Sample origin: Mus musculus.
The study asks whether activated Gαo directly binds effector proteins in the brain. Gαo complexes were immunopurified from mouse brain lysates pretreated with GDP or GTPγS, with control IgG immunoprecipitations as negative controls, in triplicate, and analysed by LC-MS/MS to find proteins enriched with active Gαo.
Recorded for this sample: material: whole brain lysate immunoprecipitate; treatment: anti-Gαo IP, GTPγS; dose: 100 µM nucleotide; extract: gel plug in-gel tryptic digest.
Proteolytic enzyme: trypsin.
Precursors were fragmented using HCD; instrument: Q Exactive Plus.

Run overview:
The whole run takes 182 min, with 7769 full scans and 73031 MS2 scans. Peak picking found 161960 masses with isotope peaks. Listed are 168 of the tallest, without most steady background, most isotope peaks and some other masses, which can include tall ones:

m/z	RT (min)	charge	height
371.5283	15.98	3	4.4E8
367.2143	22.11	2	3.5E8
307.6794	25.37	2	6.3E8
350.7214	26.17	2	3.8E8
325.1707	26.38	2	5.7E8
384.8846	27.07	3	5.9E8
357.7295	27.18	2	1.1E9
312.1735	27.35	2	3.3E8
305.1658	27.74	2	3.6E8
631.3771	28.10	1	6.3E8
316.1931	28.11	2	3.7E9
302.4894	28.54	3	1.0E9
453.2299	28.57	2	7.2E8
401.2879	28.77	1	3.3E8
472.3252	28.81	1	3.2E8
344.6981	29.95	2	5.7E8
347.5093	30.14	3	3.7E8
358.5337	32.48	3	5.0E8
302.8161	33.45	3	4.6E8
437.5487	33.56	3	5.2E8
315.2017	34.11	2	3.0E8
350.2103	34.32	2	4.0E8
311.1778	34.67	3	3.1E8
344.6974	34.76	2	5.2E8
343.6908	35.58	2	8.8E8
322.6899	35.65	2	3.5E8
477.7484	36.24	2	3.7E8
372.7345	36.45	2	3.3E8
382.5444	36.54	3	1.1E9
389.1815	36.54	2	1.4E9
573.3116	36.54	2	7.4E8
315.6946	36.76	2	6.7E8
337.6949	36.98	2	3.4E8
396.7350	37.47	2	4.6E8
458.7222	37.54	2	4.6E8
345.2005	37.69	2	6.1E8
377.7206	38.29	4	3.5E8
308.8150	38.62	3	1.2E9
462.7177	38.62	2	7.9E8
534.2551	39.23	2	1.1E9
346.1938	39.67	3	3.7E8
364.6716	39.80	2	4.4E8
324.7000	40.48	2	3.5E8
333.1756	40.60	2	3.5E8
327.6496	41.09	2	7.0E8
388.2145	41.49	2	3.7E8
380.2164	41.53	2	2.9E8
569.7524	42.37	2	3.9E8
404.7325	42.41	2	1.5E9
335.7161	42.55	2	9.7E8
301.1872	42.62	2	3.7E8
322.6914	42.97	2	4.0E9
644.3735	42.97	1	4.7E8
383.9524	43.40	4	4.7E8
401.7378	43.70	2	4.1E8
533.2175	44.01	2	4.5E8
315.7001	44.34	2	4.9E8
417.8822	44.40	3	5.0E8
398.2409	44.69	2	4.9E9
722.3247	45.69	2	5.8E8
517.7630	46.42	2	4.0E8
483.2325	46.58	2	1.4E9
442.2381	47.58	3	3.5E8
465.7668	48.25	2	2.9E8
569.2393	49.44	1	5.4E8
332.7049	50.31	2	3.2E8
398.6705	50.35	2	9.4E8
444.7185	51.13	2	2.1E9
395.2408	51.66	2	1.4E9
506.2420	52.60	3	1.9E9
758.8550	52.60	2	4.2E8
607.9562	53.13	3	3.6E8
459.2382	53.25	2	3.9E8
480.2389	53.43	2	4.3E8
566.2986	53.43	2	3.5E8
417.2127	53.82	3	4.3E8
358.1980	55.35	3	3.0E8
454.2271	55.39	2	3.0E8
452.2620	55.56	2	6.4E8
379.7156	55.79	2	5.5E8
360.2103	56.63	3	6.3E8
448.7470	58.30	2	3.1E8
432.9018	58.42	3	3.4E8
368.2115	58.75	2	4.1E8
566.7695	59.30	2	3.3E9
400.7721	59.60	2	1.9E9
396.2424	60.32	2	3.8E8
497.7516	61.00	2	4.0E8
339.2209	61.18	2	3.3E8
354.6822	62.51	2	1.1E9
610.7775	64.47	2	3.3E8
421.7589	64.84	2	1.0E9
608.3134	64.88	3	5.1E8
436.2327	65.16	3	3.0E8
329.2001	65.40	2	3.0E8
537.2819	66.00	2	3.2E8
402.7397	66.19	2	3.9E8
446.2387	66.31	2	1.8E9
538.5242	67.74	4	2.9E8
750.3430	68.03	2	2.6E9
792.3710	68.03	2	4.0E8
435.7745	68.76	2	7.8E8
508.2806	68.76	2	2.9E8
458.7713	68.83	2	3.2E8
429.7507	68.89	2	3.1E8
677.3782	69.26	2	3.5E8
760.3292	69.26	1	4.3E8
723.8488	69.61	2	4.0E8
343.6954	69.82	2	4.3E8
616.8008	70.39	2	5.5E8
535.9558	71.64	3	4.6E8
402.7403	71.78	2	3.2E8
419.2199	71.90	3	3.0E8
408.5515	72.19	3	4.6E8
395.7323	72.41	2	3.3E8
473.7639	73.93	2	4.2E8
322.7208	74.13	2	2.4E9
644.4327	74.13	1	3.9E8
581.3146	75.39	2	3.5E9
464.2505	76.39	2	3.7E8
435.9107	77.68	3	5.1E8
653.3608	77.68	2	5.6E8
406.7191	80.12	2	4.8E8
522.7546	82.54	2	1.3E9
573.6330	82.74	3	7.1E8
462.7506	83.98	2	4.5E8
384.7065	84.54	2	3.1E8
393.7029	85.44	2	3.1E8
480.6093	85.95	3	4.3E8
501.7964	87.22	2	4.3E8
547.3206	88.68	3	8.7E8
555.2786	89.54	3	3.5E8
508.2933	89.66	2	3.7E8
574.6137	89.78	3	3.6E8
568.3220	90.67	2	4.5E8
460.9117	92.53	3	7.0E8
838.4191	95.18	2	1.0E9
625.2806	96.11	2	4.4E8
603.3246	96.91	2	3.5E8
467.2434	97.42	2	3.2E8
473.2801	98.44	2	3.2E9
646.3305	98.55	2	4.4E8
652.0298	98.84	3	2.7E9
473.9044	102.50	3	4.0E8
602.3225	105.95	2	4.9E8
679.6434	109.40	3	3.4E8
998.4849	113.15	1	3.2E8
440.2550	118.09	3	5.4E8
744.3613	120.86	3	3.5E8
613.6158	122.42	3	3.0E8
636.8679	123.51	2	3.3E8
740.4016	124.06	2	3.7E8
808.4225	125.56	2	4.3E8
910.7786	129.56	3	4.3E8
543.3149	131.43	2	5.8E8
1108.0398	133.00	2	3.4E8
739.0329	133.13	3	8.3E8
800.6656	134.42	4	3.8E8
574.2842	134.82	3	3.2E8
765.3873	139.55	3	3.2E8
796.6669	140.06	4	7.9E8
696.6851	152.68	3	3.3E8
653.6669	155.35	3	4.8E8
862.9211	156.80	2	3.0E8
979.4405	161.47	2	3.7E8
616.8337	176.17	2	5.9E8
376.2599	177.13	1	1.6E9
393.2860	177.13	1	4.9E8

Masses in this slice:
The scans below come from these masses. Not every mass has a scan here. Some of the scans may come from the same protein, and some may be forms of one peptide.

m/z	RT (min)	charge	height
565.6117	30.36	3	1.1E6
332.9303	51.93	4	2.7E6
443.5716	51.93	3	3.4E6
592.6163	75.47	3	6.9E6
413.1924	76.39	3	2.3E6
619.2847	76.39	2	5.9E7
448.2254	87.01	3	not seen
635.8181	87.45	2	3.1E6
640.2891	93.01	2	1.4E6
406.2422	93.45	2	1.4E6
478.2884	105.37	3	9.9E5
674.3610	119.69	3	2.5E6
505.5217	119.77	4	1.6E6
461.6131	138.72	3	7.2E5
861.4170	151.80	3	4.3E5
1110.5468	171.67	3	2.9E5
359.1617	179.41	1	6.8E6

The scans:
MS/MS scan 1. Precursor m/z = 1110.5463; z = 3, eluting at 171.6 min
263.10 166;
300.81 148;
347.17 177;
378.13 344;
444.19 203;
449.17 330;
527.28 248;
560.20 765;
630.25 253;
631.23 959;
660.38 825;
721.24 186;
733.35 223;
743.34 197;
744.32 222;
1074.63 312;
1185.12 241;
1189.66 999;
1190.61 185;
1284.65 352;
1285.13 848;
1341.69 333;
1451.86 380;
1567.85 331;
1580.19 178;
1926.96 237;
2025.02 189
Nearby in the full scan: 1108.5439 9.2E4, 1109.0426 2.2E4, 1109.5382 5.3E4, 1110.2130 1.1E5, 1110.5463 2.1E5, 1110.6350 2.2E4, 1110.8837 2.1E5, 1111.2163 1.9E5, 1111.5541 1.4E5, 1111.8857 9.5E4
Hits:
1. QAFDDAIAELDTLN[Deamidated]EDSYKDSTLIMQLLR	about even, 60%
2. QAFDDAIAELDTLNEDSYKDSTLIMQLLR with an M+1 precursor	less likely, 25%
Deamidation and a 13C precursor both add about 1 Da.
Protein: 14-3-3 protein eta (Ywhah, P68510)
Assignments, taking the likeliest candidate: 660.38 -> y5 | 1074.63 -> y9 | 1189.66 -> y10 | 1567.85 -> y13 | 1926.96 -> y16 | 1185.12 -> y20^2+ | 1285.13 -> y22^2+ | 1341.69 -> y23^2+ | 347.17 -> b3 | 444.19 -> b4-18 | 560.20 -> b5-17 | 630.25 -> b6-18 | 631.23 -> b6-17 | 743.34 -> b7-18 | 744.32 -> b7-17 | 263.10 -> int FD | 378.13 -> int FDD | 449.17 -> int AFDD

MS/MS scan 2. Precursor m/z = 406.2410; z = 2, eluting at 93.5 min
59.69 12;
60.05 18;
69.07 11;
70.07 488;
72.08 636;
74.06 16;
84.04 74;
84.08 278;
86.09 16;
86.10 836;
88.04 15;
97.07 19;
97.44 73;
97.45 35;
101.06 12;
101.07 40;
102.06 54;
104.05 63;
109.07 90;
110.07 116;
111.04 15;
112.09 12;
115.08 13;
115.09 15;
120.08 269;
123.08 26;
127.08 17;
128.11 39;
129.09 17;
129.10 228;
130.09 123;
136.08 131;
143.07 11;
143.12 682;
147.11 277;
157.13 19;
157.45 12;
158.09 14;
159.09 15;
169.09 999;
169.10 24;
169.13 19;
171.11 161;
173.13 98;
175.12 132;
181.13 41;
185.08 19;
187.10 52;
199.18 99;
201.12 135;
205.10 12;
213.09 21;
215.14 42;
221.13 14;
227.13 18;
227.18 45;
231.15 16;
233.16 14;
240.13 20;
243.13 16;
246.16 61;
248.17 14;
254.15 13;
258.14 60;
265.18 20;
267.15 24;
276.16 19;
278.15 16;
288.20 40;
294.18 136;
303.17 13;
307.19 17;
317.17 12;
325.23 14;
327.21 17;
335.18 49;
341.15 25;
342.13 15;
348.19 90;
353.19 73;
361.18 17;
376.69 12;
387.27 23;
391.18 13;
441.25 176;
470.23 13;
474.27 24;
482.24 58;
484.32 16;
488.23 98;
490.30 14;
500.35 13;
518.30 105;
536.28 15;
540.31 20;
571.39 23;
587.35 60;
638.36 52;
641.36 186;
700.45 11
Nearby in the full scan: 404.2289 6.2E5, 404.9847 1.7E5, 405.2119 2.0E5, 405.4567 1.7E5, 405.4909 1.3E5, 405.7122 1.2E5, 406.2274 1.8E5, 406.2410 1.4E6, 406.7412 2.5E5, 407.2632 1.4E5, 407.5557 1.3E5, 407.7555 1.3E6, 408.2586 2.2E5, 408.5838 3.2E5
Hits:
1. AVTVFFK	almost certain, 99%
Protein: Monocarboxylate transporter 2 (Slc16a7, O70451)
Assignments: 147.11 -> y1 | 294.18 -> y2 | 441.25 -> y3 | 540.31 -> y4 | 641.36 -> y5 | 171.11 -> b2 | 518.30 -> b5 | 129.10 -> y1-18 | 130.09 -> y1-17 | 254.15 -> b3-18 | 143.12 -> a2 | 490.30 -> a5 | 348.19 -> int TVF | 72.08 -> imm. V | 74.06 -> imm. T | 84.08 -> imm. K-17 | 120.08 -> imm. F

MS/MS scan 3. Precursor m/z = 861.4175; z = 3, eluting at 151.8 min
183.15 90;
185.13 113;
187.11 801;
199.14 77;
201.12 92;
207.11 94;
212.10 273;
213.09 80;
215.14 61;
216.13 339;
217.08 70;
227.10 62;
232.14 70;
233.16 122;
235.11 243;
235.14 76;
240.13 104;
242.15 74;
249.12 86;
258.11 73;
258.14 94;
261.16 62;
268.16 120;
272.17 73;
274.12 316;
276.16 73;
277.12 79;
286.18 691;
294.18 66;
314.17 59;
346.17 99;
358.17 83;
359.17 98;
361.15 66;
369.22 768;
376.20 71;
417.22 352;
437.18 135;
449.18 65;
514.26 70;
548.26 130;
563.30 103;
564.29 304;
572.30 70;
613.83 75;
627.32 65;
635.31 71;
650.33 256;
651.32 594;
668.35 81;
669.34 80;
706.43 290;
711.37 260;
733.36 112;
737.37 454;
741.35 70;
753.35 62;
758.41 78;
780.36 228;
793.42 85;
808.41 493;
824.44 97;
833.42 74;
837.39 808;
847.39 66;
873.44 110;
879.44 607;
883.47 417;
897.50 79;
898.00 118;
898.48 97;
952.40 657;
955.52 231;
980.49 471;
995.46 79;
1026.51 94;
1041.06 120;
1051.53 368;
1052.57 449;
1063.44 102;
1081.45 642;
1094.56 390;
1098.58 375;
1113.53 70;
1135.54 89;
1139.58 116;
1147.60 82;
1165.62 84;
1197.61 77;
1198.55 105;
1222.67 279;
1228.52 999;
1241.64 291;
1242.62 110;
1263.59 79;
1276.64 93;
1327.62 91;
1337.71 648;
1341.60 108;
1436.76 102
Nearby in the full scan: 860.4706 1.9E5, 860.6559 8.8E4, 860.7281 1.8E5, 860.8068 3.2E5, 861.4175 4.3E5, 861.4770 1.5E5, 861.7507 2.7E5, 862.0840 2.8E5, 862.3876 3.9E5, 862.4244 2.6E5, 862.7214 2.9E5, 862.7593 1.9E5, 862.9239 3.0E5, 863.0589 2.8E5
Hits:
1. SKPPVC[Carbamidomethyl]TLPNFLFEDGESFGQGR	almost certain, 99%
Protein: TBC domain-containing protein kinase-like protein (Tbck, Q8BM85)
Assignments: 232.14 -> y2 | 417.22 -> y4 | 564.29 -> y5 | 651.32 -> y6 | 780.36 -> y7 | 837.39 -> y8 | 952.40 -> y9 | 1081.45 -> y10 | 1228.52 -> y11 | 1341.60 -> y12 | 1135.54 -> y20^2+ | 216.13 -> b2 | 669.34 -> b6 | 883.47 -> b8 | 1094.56 -> b10 | 1241.64 -> b11 | 873.44 -> b15^2+ | 1063.44 -> y10-18 | 753.35 -> b7-17 | 1337.71 -> b12-17 | 294.18 -> int PPV | 359.17 -> int PNF | 361.15 -> int VC[Carbamidomethyl]T | 668.35 -> int PPVC[Carbamidomethyl]TL

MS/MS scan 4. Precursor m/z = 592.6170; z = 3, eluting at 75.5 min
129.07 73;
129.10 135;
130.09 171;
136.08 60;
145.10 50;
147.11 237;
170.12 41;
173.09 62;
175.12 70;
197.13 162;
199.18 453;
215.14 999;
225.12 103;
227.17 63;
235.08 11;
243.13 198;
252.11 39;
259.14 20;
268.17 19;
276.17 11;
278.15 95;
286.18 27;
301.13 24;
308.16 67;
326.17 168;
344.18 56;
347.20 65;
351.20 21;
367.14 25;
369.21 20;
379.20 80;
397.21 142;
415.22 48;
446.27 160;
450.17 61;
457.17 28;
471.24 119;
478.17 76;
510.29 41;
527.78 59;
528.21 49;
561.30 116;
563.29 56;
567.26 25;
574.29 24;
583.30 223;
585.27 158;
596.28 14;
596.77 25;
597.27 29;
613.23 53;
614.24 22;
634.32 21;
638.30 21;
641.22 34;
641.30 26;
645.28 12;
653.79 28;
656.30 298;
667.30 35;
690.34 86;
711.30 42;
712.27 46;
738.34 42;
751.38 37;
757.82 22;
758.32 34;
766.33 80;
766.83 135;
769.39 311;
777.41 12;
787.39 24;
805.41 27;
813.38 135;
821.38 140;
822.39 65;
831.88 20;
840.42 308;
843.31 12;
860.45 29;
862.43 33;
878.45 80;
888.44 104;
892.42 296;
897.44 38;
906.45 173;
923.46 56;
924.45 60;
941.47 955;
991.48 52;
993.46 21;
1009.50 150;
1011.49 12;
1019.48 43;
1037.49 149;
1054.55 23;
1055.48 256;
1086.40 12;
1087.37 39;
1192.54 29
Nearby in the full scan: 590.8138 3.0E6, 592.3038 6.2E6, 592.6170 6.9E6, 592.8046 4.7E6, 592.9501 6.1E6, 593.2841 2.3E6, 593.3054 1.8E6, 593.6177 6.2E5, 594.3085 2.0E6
Hits: no peptide assigned

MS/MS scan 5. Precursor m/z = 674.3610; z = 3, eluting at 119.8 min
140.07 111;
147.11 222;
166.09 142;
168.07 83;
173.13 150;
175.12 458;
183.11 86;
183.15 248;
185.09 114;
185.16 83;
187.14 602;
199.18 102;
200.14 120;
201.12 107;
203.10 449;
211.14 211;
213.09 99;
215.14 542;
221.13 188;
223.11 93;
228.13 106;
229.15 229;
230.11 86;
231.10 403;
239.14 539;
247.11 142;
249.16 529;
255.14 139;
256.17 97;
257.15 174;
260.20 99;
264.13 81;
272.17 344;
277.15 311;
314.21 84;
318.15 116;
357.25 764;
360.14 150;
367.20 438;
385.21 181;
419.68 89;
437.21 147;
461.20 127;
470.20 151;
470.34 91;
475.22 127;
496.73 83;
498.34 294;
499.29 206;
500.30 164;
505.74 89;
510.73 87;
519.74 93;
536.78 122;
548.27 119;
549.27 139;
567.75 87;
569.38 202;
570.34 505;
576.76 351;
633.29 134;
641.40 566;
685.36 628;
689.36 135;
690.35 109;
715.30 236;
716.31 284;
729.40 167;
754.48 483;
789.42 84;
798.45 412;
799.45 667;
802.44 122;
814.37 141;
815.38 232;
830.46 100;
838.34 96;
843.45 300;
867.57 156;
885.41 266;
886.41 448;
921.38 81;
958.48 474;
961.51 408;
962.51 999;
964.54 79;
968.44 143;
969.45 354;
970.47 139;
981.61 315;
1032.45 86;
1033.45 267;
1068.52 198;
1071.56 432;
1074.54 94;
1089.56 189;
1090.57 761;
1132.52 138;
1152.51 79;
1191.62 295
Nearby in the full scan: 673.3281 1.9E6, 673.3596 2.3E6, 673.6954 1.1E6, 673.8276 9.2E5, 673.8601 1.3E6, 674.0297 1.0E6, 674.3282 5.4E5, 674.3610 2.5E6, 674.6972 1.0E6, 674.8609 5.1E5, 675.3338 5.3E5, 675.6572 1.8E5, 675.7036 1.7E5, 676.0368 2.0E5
Hits:
1. TEEFHGHTVNLLGNLPLK with an M+2 precursor	almost certain, 99%
Protein: Chaperone Ric-8A (Ric8a, Q3TIR3)
Assignments: 147.11 -> y1 | 260.20 -> y2 | 357.25 -> y3 | 470.34 -> y4 | 641.40 -> y6 | 754.48 -> y7 | 867.57 -> y8 | 981.61 -> y9 | 231.10 -> b2 | 360.14 -> b3 | 838.34 -> b7 | 419.68 -> b7^2+ | 470.20 -> b8^2+ | 519.74 -> b9^2+ | 1152.51 -> b10 | 576.76 -> b10^2+ | 633.29 -> b11^2+ | 213.09 -> b2-18 | 921.38 -> b8-18 | 461.20 -> b8-18^2+ | 510.73 -> b9-18^2+ | 567.75 -> b10-18^2+ | 203.10 -> a2

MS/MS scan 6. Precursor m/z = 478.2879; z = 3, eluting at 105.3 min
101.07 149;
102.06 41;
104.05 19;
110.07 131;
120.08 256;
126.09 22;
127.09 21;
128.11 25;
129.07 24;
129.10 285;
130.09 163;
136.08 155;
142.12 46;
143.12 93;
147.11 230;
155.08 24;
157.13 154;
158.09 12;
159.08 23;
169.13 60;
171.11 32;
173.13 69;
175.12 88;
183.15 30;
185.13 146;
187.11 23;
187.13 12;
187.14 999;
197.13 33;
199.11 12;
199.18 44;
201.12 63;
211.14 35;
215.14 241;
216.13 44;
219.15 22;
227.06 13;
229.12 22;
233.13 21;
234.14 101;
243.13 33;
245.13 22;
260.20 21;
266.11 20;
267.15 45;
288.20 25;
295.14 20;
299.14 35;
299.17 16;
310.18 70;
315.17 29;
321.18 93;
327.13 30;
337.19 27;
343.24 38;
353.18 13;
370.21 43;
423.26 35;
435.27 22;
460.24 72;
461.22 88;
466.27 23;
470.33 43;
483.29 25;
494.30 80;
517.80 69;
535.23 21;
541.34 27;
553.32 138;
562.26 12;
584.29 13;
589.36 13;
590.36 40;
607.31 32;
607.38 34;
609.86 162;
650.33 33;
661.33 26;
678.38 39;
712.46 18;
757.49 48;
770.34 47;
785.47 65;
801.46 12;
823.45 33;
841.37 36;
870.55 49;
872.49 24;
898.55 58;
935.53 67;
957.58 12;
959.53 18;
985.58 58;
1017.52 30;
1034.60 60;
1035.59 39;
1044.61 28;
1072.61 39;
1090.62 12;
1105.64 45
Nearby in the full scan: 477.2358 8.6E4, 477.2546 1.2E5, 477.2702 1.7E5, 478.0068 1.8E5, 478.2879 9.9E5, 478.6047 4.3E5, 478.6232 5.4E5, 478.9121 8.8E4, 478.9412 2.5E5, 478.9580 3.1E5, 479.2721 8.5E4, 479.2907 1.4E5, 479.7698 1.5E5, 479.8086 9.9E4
Hits:
1. TLLAVTRPFISSK	about even, 50%
2. TILAVTRPFISSK	about even, 50%
Leucine and isoleucine cannot be told apart here.
Protein: BCL2/adenovirus E1B 19 kDa protein-interacting protein 2 (Bnip2, O54940) (or a close relative)
Assignments, taking the likeliest candidate: 147.11 -> y1 | 234.14 -> y2 | 321.18 -> y3 | 678.38 -> y6 | 935.53 -> y8 | 1034.60 -> y9 | 517.80 -> y9^2+ | 1105.64 -> y10 | 553.32 -> y10^2+ | 609.86 -> y11^2+ | 215.14 -> b2 | 129.10 -> y1-18 | 130.09 -> y1-17 | 216.13 -> y2-18 | 197.13 -> b2-18 | 187.14 -> a2 | 143.12 -> int AV-28 | 157.13 -> int LA-28 | 171.11 -> int AV | 173.13 -> int VT-28 | 185.13 -> int LA | 201.12 -> int VT | 245.13 -> int PF | 120.08 -> imm. F

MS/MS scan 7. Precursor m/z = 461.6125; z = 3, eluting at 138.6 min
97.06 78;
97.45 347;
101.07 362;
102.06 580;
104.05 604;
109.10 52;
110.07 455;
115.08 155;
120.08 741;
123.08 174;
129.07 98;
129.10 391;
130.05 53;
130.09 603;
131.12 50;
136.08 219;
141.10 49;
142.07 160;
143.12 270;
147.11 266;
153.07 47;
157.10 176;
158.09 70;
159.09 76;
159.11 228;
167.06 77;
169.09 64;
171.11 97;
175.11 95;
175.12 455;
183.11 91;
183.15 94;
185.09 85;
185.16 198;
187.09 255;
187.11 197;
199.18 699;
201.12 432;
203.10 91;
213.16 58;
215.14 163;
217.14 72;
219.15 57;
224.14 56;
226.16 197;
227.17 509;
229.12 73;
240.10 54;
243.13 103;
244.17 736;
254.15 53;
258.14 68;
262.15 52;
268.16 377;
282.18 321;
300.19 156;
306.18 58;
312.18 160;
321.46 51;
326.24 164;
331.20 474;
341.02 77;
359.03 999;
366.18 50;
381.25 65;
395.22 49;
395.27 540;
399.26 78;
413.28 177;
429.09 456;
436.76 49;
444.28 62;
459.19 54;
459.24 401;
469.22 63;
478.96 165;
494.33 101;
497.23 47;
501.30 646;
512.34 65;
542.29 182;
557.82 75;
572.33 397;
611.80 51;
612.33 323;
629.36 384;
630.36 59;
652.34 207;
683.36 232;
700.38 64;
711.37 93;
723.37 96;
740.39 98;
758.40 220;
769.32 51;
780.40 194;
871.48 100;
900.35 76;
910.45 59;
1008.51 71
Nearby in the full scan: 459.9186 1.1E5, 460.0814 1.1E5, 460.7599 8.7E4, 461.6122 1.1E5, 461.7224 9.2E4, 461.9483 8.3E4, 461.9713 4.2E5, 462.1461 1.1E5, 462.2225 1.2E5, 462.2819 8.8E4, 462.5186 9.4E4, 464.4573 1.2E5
Hits:
1. LLVSVLEQGLSPK	almost certain, 99%
Protein: Chaperone Ric-8A (Ric8a, Q3TIR3)
Assignments: 147.11 -> y1 | 244.17 -> y2 | 331.20 -> y3 | 444.28 -> y4 | 501.30 -> y5 | 629.36 -> y6 | 758.40 -> y7 | 871.48 -> y8 | 227.17 -> b2 | 326.24 -> b3 | 413.28 -> b4 | 512.34 -> b5 | 129.10 -> y1-18 | 130.09 -> y1-17 | 226.16 -> y2-18 | 157.10 -> y3-18^2+ | 612.33 -> y6-17 | 306.18 -> y6-18^2+ | 740.39 -> y7-18 | 395.27 -> b4-18 | 494.33 -> b5-18 | 199.18 -> a2 | 282.18 -> int LVS-18 | 300.19 -> int LVS | 399.26 -> int LVSV | 101.07 -> imm. Q | 102.06 -> imm. E

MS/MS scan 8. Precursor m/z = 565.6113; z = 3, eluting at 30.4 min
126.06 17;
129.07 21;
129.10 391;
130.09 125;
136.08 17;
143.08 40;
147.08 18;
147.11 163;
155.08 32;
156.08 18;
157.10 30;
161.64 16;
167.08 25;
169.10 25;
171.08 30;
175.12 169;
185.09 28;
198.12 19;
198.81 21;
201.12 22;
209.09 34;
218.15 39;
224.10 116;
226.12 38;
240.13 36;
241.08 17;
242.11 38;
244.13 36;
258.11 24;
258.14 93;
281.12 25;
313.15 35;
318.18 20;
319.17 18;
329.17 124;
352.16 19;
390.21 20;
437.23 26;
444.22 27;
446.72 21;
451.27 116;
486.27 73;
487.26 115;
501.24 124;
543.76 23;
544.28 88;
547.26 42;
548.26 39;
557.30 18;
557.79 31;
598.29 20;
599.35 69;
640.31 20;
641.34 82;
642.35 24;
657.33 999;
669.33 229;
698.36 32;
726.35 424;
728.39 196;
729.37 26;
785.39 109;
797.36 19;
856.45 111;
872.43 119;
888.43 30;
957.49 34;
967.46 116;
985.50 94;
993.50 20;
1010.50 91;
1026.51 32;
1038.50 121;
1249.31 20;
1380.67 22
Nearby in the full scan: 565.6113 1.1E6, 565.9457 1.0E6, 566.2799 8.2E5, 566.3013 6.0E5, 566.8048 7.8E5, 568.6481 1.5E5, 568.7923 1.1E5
Hits: unassigned

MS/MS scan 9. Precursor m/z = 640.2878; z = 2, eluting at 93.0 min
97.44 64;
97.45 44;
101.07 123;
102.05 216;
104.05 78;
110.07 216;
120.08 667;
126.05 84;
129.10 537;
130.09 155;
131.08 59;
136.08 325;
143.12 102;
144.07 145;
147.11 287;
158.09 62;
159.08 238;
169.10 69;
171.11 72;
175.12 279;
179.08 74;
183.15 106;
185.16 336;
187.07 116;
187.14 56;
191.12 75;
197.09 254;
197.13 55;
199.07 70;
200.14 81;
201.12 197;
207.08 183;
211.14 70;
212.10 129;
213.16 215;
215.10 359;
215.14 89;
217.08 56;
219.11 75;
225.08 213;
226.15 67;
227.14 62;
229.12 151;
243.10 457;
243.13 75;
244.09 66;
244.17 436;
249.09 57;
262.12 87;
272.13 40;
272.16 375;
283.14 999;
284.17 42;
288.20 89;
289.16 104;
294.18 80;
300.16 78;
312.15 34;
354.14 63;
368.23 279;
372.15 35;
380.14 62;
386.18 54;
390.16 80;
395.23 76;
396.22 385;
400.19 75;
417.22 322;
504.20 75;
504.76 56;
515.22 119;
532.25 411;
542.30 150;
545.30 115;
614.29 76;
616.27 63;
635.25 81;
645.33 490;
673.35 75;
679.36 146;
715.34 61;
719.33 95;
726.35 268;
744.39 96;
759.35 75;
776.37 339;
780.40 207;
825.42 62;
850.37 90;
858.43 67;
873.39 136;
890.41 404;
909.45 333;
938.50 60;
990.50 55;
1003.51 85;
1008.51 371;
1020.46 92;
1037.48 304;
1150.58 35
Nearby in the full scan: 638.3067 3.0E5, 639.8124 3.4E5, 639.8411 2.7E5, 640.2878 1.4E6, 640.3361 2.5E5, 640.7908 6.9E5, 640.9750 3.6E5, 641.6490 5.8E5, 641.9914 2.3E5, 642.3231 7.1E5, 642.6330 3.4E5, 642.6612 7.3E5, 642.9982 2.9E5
Hits:
1. [Acetyl]-EAFNMIDQNR	highly likely, 85%
Protein: Myosin regulatory light chain 12B (Myl12b, Q3THE2) (or a close relative)
Assignments: 175.12 -> y1 | 289.16 -> y2 | 417.22 -> y3 | 532.25 -> y4 | 645.33 -> y5 | 776.37 -> y6 | 890.41 -> y7 | 1037.48 -> y8 | 243.10 -> b2 | 390.16 -> b3 | 504.20 -> b4 | 635.25 -> b5 | 158.09 -> y1-17 | 272.13 -> y2-17 | 400.19 -> y3-17 | 515.22 -> y4-17 | 759.35 -> y6-17 | 873.39 -> y7-17 | 1020.46 -> y8-17 | 225.08 -> b2-18 | 372.15 -> b3-18 | 144.07 -> a1 | 215.10 -> a2 | 101.07 -> imm. Q | 102.05 -> imm. E | 104.05 -> imm. M | 120.08 -> imm. F

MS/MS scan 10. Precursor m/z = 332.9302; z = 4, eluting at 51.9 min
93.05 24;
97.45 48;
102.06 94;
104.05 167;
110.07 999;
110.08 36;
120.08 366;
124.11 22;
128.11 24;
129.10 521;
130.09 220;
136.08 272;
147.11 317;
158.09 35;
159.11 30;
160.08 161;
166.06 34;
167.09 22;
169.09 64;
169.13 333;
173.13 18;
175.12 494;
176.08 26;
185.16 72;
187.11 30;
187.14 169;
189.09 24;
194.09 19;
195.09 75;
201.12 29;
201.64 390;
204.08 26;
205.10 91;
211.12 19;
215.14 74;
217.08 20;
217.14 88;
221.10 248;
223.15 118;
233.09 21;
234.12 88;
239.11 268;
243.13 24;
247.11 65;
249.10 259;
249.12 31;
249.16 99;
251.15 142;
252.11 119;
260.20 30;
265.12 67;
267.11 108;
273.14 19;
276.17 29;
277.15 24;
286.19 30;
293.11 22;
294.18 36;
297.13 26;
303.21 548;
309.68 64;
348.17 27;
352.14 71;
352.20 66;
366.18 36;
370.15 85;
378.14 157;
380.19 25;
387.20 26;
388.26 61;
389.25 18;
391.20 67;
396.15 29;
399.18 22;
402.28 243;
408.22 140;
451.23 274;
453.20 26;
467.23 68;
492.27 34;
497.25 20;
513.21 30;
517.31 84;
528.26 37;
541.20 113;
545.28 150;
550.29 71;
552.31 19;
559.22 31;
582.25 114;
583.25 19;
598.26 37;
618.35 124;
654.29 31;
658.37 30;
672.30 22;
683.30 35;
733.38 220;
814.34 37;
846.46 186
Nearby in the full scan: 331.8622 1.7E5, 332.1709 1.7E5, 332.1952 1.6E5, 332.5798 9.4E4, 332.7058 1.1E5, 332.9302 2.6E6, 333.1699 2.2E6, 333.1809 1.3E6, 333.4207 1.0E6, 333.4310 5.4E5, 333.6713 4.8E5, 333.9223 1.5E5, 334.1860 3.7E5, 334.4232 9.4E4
Hits:
1. LMTHLDTDVKR	almost certain, 99%
Protein: Chaperone Ric-8A (Ric8a, Q3TIR3)
Assignments: 175.12 -> y1 | 303.21 -> y2 | 402.28 -> y3 | 201.64 -> y3^2+ | 517.31 -> y4 | 618.35 -> y5 | 309.68 -> y5^2+ | 733.38 -> y6 | 846.46 -> y7 | 492.27 -> y8^2+ | 158.09 -> y1-17 | 286.19 -> y2-17 | 217.14 -> a2 | 352.14 -> int MTH-18 | 352.20 -> int THL | 366.18 -> int HLD | 370.15 -> int MTH | 467.23 -> int THLD | 104.05 -> imm. M | 110.07 -> imm. H

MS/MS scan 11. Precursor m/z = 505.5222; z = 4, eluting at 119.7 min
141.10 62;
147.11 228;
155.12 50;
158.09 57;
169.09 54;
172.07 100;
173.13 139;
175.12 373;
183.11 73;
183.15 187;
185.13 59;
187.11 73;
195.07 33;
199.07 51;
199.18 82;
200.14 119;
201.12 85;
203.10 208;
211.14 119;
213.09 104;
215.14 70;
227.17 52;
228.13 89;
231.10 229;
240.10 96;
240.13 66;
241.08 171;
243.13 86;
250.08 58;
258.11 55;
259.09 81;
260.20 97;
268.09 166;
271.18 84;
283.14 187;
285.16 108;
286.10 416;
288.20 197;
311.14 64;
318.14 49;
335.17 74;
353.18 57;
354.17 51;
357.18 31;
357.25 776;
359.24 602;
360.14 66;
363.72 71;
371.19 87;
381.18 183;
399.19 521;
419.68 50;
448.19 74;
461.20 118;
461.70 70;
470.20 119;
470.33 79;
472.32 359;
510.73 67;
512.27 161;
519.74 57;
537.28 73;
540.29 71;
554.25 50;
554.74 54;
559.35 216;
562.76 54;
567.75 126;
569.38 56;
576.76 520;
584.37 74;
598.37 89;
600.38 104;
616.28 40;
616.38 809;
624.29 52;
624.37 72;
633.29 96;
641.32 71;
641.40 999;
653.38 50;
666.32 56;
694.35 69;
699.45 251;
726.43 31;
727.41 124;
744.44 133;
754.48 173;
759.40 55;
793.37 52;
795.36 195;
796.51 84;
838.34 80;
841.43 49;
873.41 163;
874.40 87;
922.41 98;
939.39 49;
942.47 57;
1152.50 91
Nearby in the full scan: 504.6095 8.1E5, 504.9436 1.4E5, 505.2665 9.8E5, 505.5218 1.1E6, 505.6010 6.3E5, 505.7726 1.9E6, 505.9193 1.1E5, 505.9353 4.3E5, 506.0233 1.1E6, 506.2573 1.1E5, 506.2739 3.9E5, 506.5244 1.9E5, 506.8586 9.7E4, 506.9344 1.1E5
Hits:
1. TEEFHGHTVNLLGNLPLK	almost certain, 99%
Protein: Chaperone Ric-8A (Ric8a, Q3TIR3)
Assignments: 147.11 -> y1 | 260.20 -> y2 | 357.25 -> y3 | 470.33 -> y4 | 584.37 -> y5 | 641.40 -> y6 | 754.48 -> y7 | 231.10 -> b2 | 360.14 -> b3 | 838.34 -> b7 | 419.68 -> b7^2+ | 939.39 -> b8 | 470.20 -> b8^2+ | 519.74 -> b9^2+ | 1152.50 -> b10 | 576.76 -> b10^2+ | 633.29 -> b11^2+ | 624.37 -> y6-17 | 213.09 -> b2-18 | 461.20 -> b8-18^2+ | 510.73 -> b9-18^2+ | 567.75 -> b10-18^2+ | 624.29 -> b11-18^2+ | 203.10 -> a2 | 285.16 -> int LGN

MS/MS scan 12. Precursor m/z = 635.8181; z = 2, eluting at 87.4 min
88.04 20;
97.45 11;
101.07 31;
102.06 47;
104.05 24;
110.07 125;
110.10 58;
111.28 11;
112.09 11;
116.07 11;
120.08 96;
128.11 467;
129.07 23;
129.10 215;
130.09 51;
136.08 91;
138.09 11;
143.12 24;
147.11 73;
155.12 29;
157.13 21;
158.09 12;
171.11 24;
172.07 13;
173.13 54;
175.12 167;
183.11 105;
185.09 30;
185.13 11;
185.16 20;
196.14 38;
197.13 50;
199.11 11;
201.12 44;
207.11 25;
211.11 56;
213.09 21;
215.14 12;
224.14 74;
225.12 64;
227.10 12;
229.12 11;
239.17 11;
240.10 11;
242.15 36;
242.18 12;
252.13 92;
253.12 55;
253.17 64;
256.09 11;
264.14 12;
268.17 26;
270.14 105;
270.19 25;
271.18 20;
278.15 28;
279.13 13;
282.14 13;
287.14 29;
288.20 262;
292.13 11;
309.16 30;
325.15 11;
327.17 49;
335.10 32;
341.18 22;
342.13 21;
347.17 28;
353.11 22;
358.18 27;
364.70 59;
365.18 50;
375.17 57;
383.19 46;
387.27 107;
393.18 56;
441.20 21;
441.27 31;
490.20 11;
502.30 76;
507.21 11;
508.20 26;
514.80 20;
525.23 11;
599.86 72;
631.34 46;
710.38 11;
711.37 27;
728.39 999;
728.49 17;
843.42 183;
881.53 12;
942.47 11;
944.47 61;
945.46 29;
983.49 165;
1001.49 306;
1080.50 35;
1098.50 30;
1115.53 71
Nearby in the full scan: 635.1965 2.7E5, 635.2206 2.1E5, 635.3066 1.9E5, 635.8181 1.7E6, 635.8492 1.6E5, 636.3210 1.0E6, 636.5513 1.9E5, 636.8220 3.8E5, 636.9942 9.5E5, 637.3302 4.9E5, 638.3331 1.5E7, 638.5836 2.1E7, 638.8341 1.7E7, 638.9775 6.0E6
Hits:
1. [Acetyl]-LNGTDPEDVIR	highly likely, 85%
Protein: Myosin regulatory light chain 12B (Myl12b, Q3THE2) (or a close relative)
Assignments: 175.12 -> y1 | 288.20 -> y2 | 387.27 -> y3 | 502.30 -> y4 | 631.34 -> y5 | 728.39 -> y6 | 364.70 -> y6^2+ | 843.42 -> y7 | 944.47 -> y8 | 1001.49 -> y9 | 1115.53 -> y10 | 270.14 -> b2 | 327.17 -> b3 | 158.09 -> y1-17 | 270.19 -> y2-18 | 271.18 -> y2-17 | 710.38 -> y6-18 | 1098.50 -> y10-17 | 252.13 -> b2-18 | 253.12 -> b2-17 | 309.16 -> b3-18 | 525.23 -> b5-18 | 128.11 -> a1 | 242.15 -> a2 | 172.07 -> int NG | 185.09 -> int DP-28 | 199.11 -> int PE-28 | 213.09 -> int DP | 227.10 -> int PE | 342.13 -> int DPE | 441.20 -> int PEDV | 88.04 -> imm. D | 102.06 -> imm. E | 112.09 -> imm. R-17

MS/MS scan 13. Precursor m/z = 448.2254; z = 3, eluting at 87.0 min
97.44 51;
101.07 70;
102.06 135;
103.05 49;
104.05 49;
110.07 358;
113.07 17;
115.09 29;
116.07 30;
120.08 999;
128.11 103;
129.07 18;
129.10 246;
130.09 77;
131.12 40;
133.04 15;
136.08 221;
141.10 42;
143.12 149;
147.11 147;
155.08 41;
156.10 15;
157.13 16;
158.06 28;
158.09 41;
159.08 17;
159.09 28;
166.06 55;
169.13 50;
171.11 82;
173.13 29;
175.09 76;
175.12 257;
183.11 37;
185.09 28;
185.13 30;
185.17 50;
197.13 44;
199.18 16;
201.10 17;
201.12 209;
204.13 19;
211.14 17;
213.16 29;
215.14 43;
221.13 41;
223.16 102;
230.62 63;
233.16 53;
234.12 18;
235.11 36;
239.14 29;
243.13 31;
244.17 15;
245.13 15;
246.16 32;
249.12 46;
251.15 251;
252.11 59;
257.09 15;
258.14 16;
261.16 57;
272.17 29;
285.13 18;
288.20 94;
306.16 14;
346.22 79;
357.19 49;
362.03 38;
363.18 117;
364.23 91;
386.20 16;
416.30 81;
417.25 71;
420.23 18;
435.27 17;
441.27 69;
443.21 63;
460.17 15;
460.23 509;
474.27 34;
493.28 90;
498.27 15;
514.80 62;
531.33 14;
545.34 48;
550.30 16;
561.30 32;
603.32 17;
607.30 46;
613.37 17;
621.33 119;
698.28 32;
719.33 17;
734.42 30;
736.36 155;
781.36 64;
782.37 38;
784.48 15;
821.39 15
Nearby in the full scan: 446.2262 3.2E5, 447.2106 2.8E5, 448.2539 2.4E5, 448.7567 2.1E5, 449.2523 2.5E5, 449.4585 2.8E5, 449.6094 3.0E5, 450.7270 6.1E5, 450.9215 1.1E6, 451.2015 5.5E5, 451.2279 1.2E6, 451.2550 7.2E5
Hits:
1. HLIEQDFPGMR	almost certain, 99%
Protein: EH domain-containing protein 1 (Ehd1, Q9WVK4)
Assignments: 175.12 -> y1 | 306.16 -> y2 | 363.18 -> y3 | 460.23 -> y4 | 230.62 -> y4^2+ | 607.30 -> y5 | 251.15 -> b2 | 364.23 -> b3 | 493.28 -> b4 | 621.33 -> b5 | 736.36 -> b6 | 158.09 -> y1-17 | 443.21 -> y4-17 | 346.22 -> b3-18 | 603.32 -> b5-18 | 719.33 -> b6-17 | 223.16 -> a2 | 155.08 -> int PG | 215.14 -> int IE-28 | 243.13 -> int IE | 245.13 -> int FP | 101.07 -> imm. Q | 102.06 -> imm. E | 104.05 -> imm. M | 110.07 -> imm. H | 120.08 -> imm. F

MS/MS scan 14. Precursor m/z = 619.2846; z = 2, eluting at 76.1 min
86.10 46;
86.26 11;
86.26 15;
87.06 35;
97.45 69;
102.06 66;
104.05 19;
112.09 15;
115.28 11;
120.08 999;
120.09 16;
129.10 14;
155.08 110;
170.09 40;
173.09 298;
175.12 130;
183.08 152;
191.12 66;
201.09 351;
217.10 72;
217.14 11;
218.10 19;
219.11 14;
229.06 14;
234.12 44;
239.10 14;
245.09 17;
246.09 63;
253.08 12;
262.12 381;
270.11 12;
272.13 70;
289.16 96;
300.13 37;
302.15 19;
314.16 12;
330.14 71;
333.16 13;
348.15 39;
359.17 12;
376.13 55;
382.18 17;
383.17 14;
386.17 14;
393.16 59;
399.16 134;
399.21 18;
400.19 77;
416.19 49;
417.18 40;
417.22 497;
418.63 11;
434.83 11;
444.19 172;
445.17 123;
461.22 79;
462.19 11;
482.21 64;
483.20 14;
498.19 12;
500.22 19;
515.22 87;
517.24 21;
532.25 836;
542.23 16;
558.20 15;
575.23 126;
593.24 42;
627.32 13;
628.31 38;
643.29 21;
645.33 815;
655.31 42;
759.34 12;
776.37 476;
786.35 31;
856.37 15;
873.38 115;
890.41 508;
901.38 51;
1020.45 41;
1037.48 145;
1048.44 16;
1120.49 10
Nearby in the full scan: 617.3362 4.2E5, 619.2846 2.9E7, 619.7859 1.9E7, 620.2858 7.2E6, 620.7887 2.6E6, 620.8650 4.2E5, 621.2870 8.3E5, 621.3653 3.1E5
Against scan 9, this peptide measures about 42.01 Da lighter. Recurring here: scan 9's y1, y2, y3, y4, y5, y6, y7 and y8. Shifted by that mass: scan 9's b2 to 201.09, b3 to 348.15, b4 to 462.19, b5 to 593.24.
Hits:
1. EAFNMIDQNR	almost certain, 99%
Protein: Myosin regulatory light chain 12B (Myl12b, Q3THE2) (or a close relative)
Assignments: 175.12 -> y1 | 289.16 -> y2 | 417.22 -> y3 | 532.25 -> y4 | 645.33 -> y5 | 776.37 -> y6 | 890.41 -> y7 | 1037.48 -> y8 | 201.09 -> b2 | 348.15 -> b3 | 462.19 -> b4 | 593.24 -> b5 | 272.13 -> y2-17 | 399.21 -> y3-18 | 400.19 -> y3-17 | 515.22 -> y4-17 | 627.32 -> y5-18 | 628.31 -> y5-17 | 759.34 -> y6-17 | 873.38 -> y7-17 | 1020.45 -> y8-17 | 183.08 -> b2-18 | 330.14 -> b3-18 | 444.19 -> b4-18 | 445.17 -> b4-17 | 575.23 -> b5-18 | 102.06 -> a1 | 173.09 -> a2 | 191.12 -> int AF-28 | 218.10 -> int NM-28 | 219.11 -> int AF | 234.12 -> int FN-28 | 246.09 -> int NM | 262.12 -> int FN | 333.16 -> int AFN | 359.17 -> int NMI | 393.16 -> int FNM | 86.10 -> imm. L/I | 87.06 -> imm. N | 104.05 -> imm. M | 112.09 -> imm. R-17 | 120.08 -> imm. F

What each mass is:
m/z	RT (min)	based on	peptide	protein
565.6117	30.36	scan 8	unassigned	-
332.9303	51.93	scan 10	LMTHLDTDVKR	Ric8a
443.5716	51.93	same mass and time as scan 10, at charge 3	LMTHLDTDVKR	Ric8a
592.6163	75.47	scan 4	unassigned	-
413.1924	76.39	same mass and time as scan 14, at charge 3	EAFNMIDQNR	Myl12b (or a close relative)
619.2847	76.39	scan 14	EAFNMIDQNR	Myl12b (or a close relative)
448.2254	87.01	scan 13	HLIEQDFPGMR	Ehd1
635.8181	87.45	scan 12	[Acetyl]-LNGTDPEDVIR	Myl12b (or a close relative)
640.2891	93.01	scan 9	[Acetyl]-EAFNMIDQNR	Myl12b (or a close relative)
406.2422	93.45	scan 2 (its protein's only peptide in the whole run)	AVTVFFK	Slc16a7 (rests on one peptide)
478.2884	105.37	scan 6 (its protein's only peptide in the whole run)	TLLAVTRPFISSK (I or L uncertain)	Bnip2 (or a close relative) (rests on one peptide)
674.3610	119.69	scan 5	TEEFHGHTVNLLGNLPLK with an M+2 precursor	Ric8a
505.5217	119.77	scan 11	TEEFHGHTVNLLGNLPLK	Ric8a
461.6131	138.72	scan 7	LLVSVLEQGLSPK	Ric8a
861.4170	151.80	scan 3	SKPPVC[Carbamidomethyl]TLPNFLFEDGESFGQGR	Tbck
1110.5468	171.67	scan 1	QAFDDAIAELDTLN[Deamidated]EDSYKDSTLIMQLLR (uncertain)	Ywhah
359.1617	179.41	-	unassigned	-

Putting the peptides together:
- Scans 5, 7, 10 and 11: 3 peptides of Chaperone Ric-8A (Ric8a, Q3TIR3). These scans cover residues 49-61, 267-284 and 379-389 of its 530 residues.
- Scans 9, 12 and 14: 2 peptides of Myosin regulatory light chain 12B (Myl12b, Q3THE2). These scans cover residues 36-45 and 94-104 of its 172 residues. Each could also come from a close relative.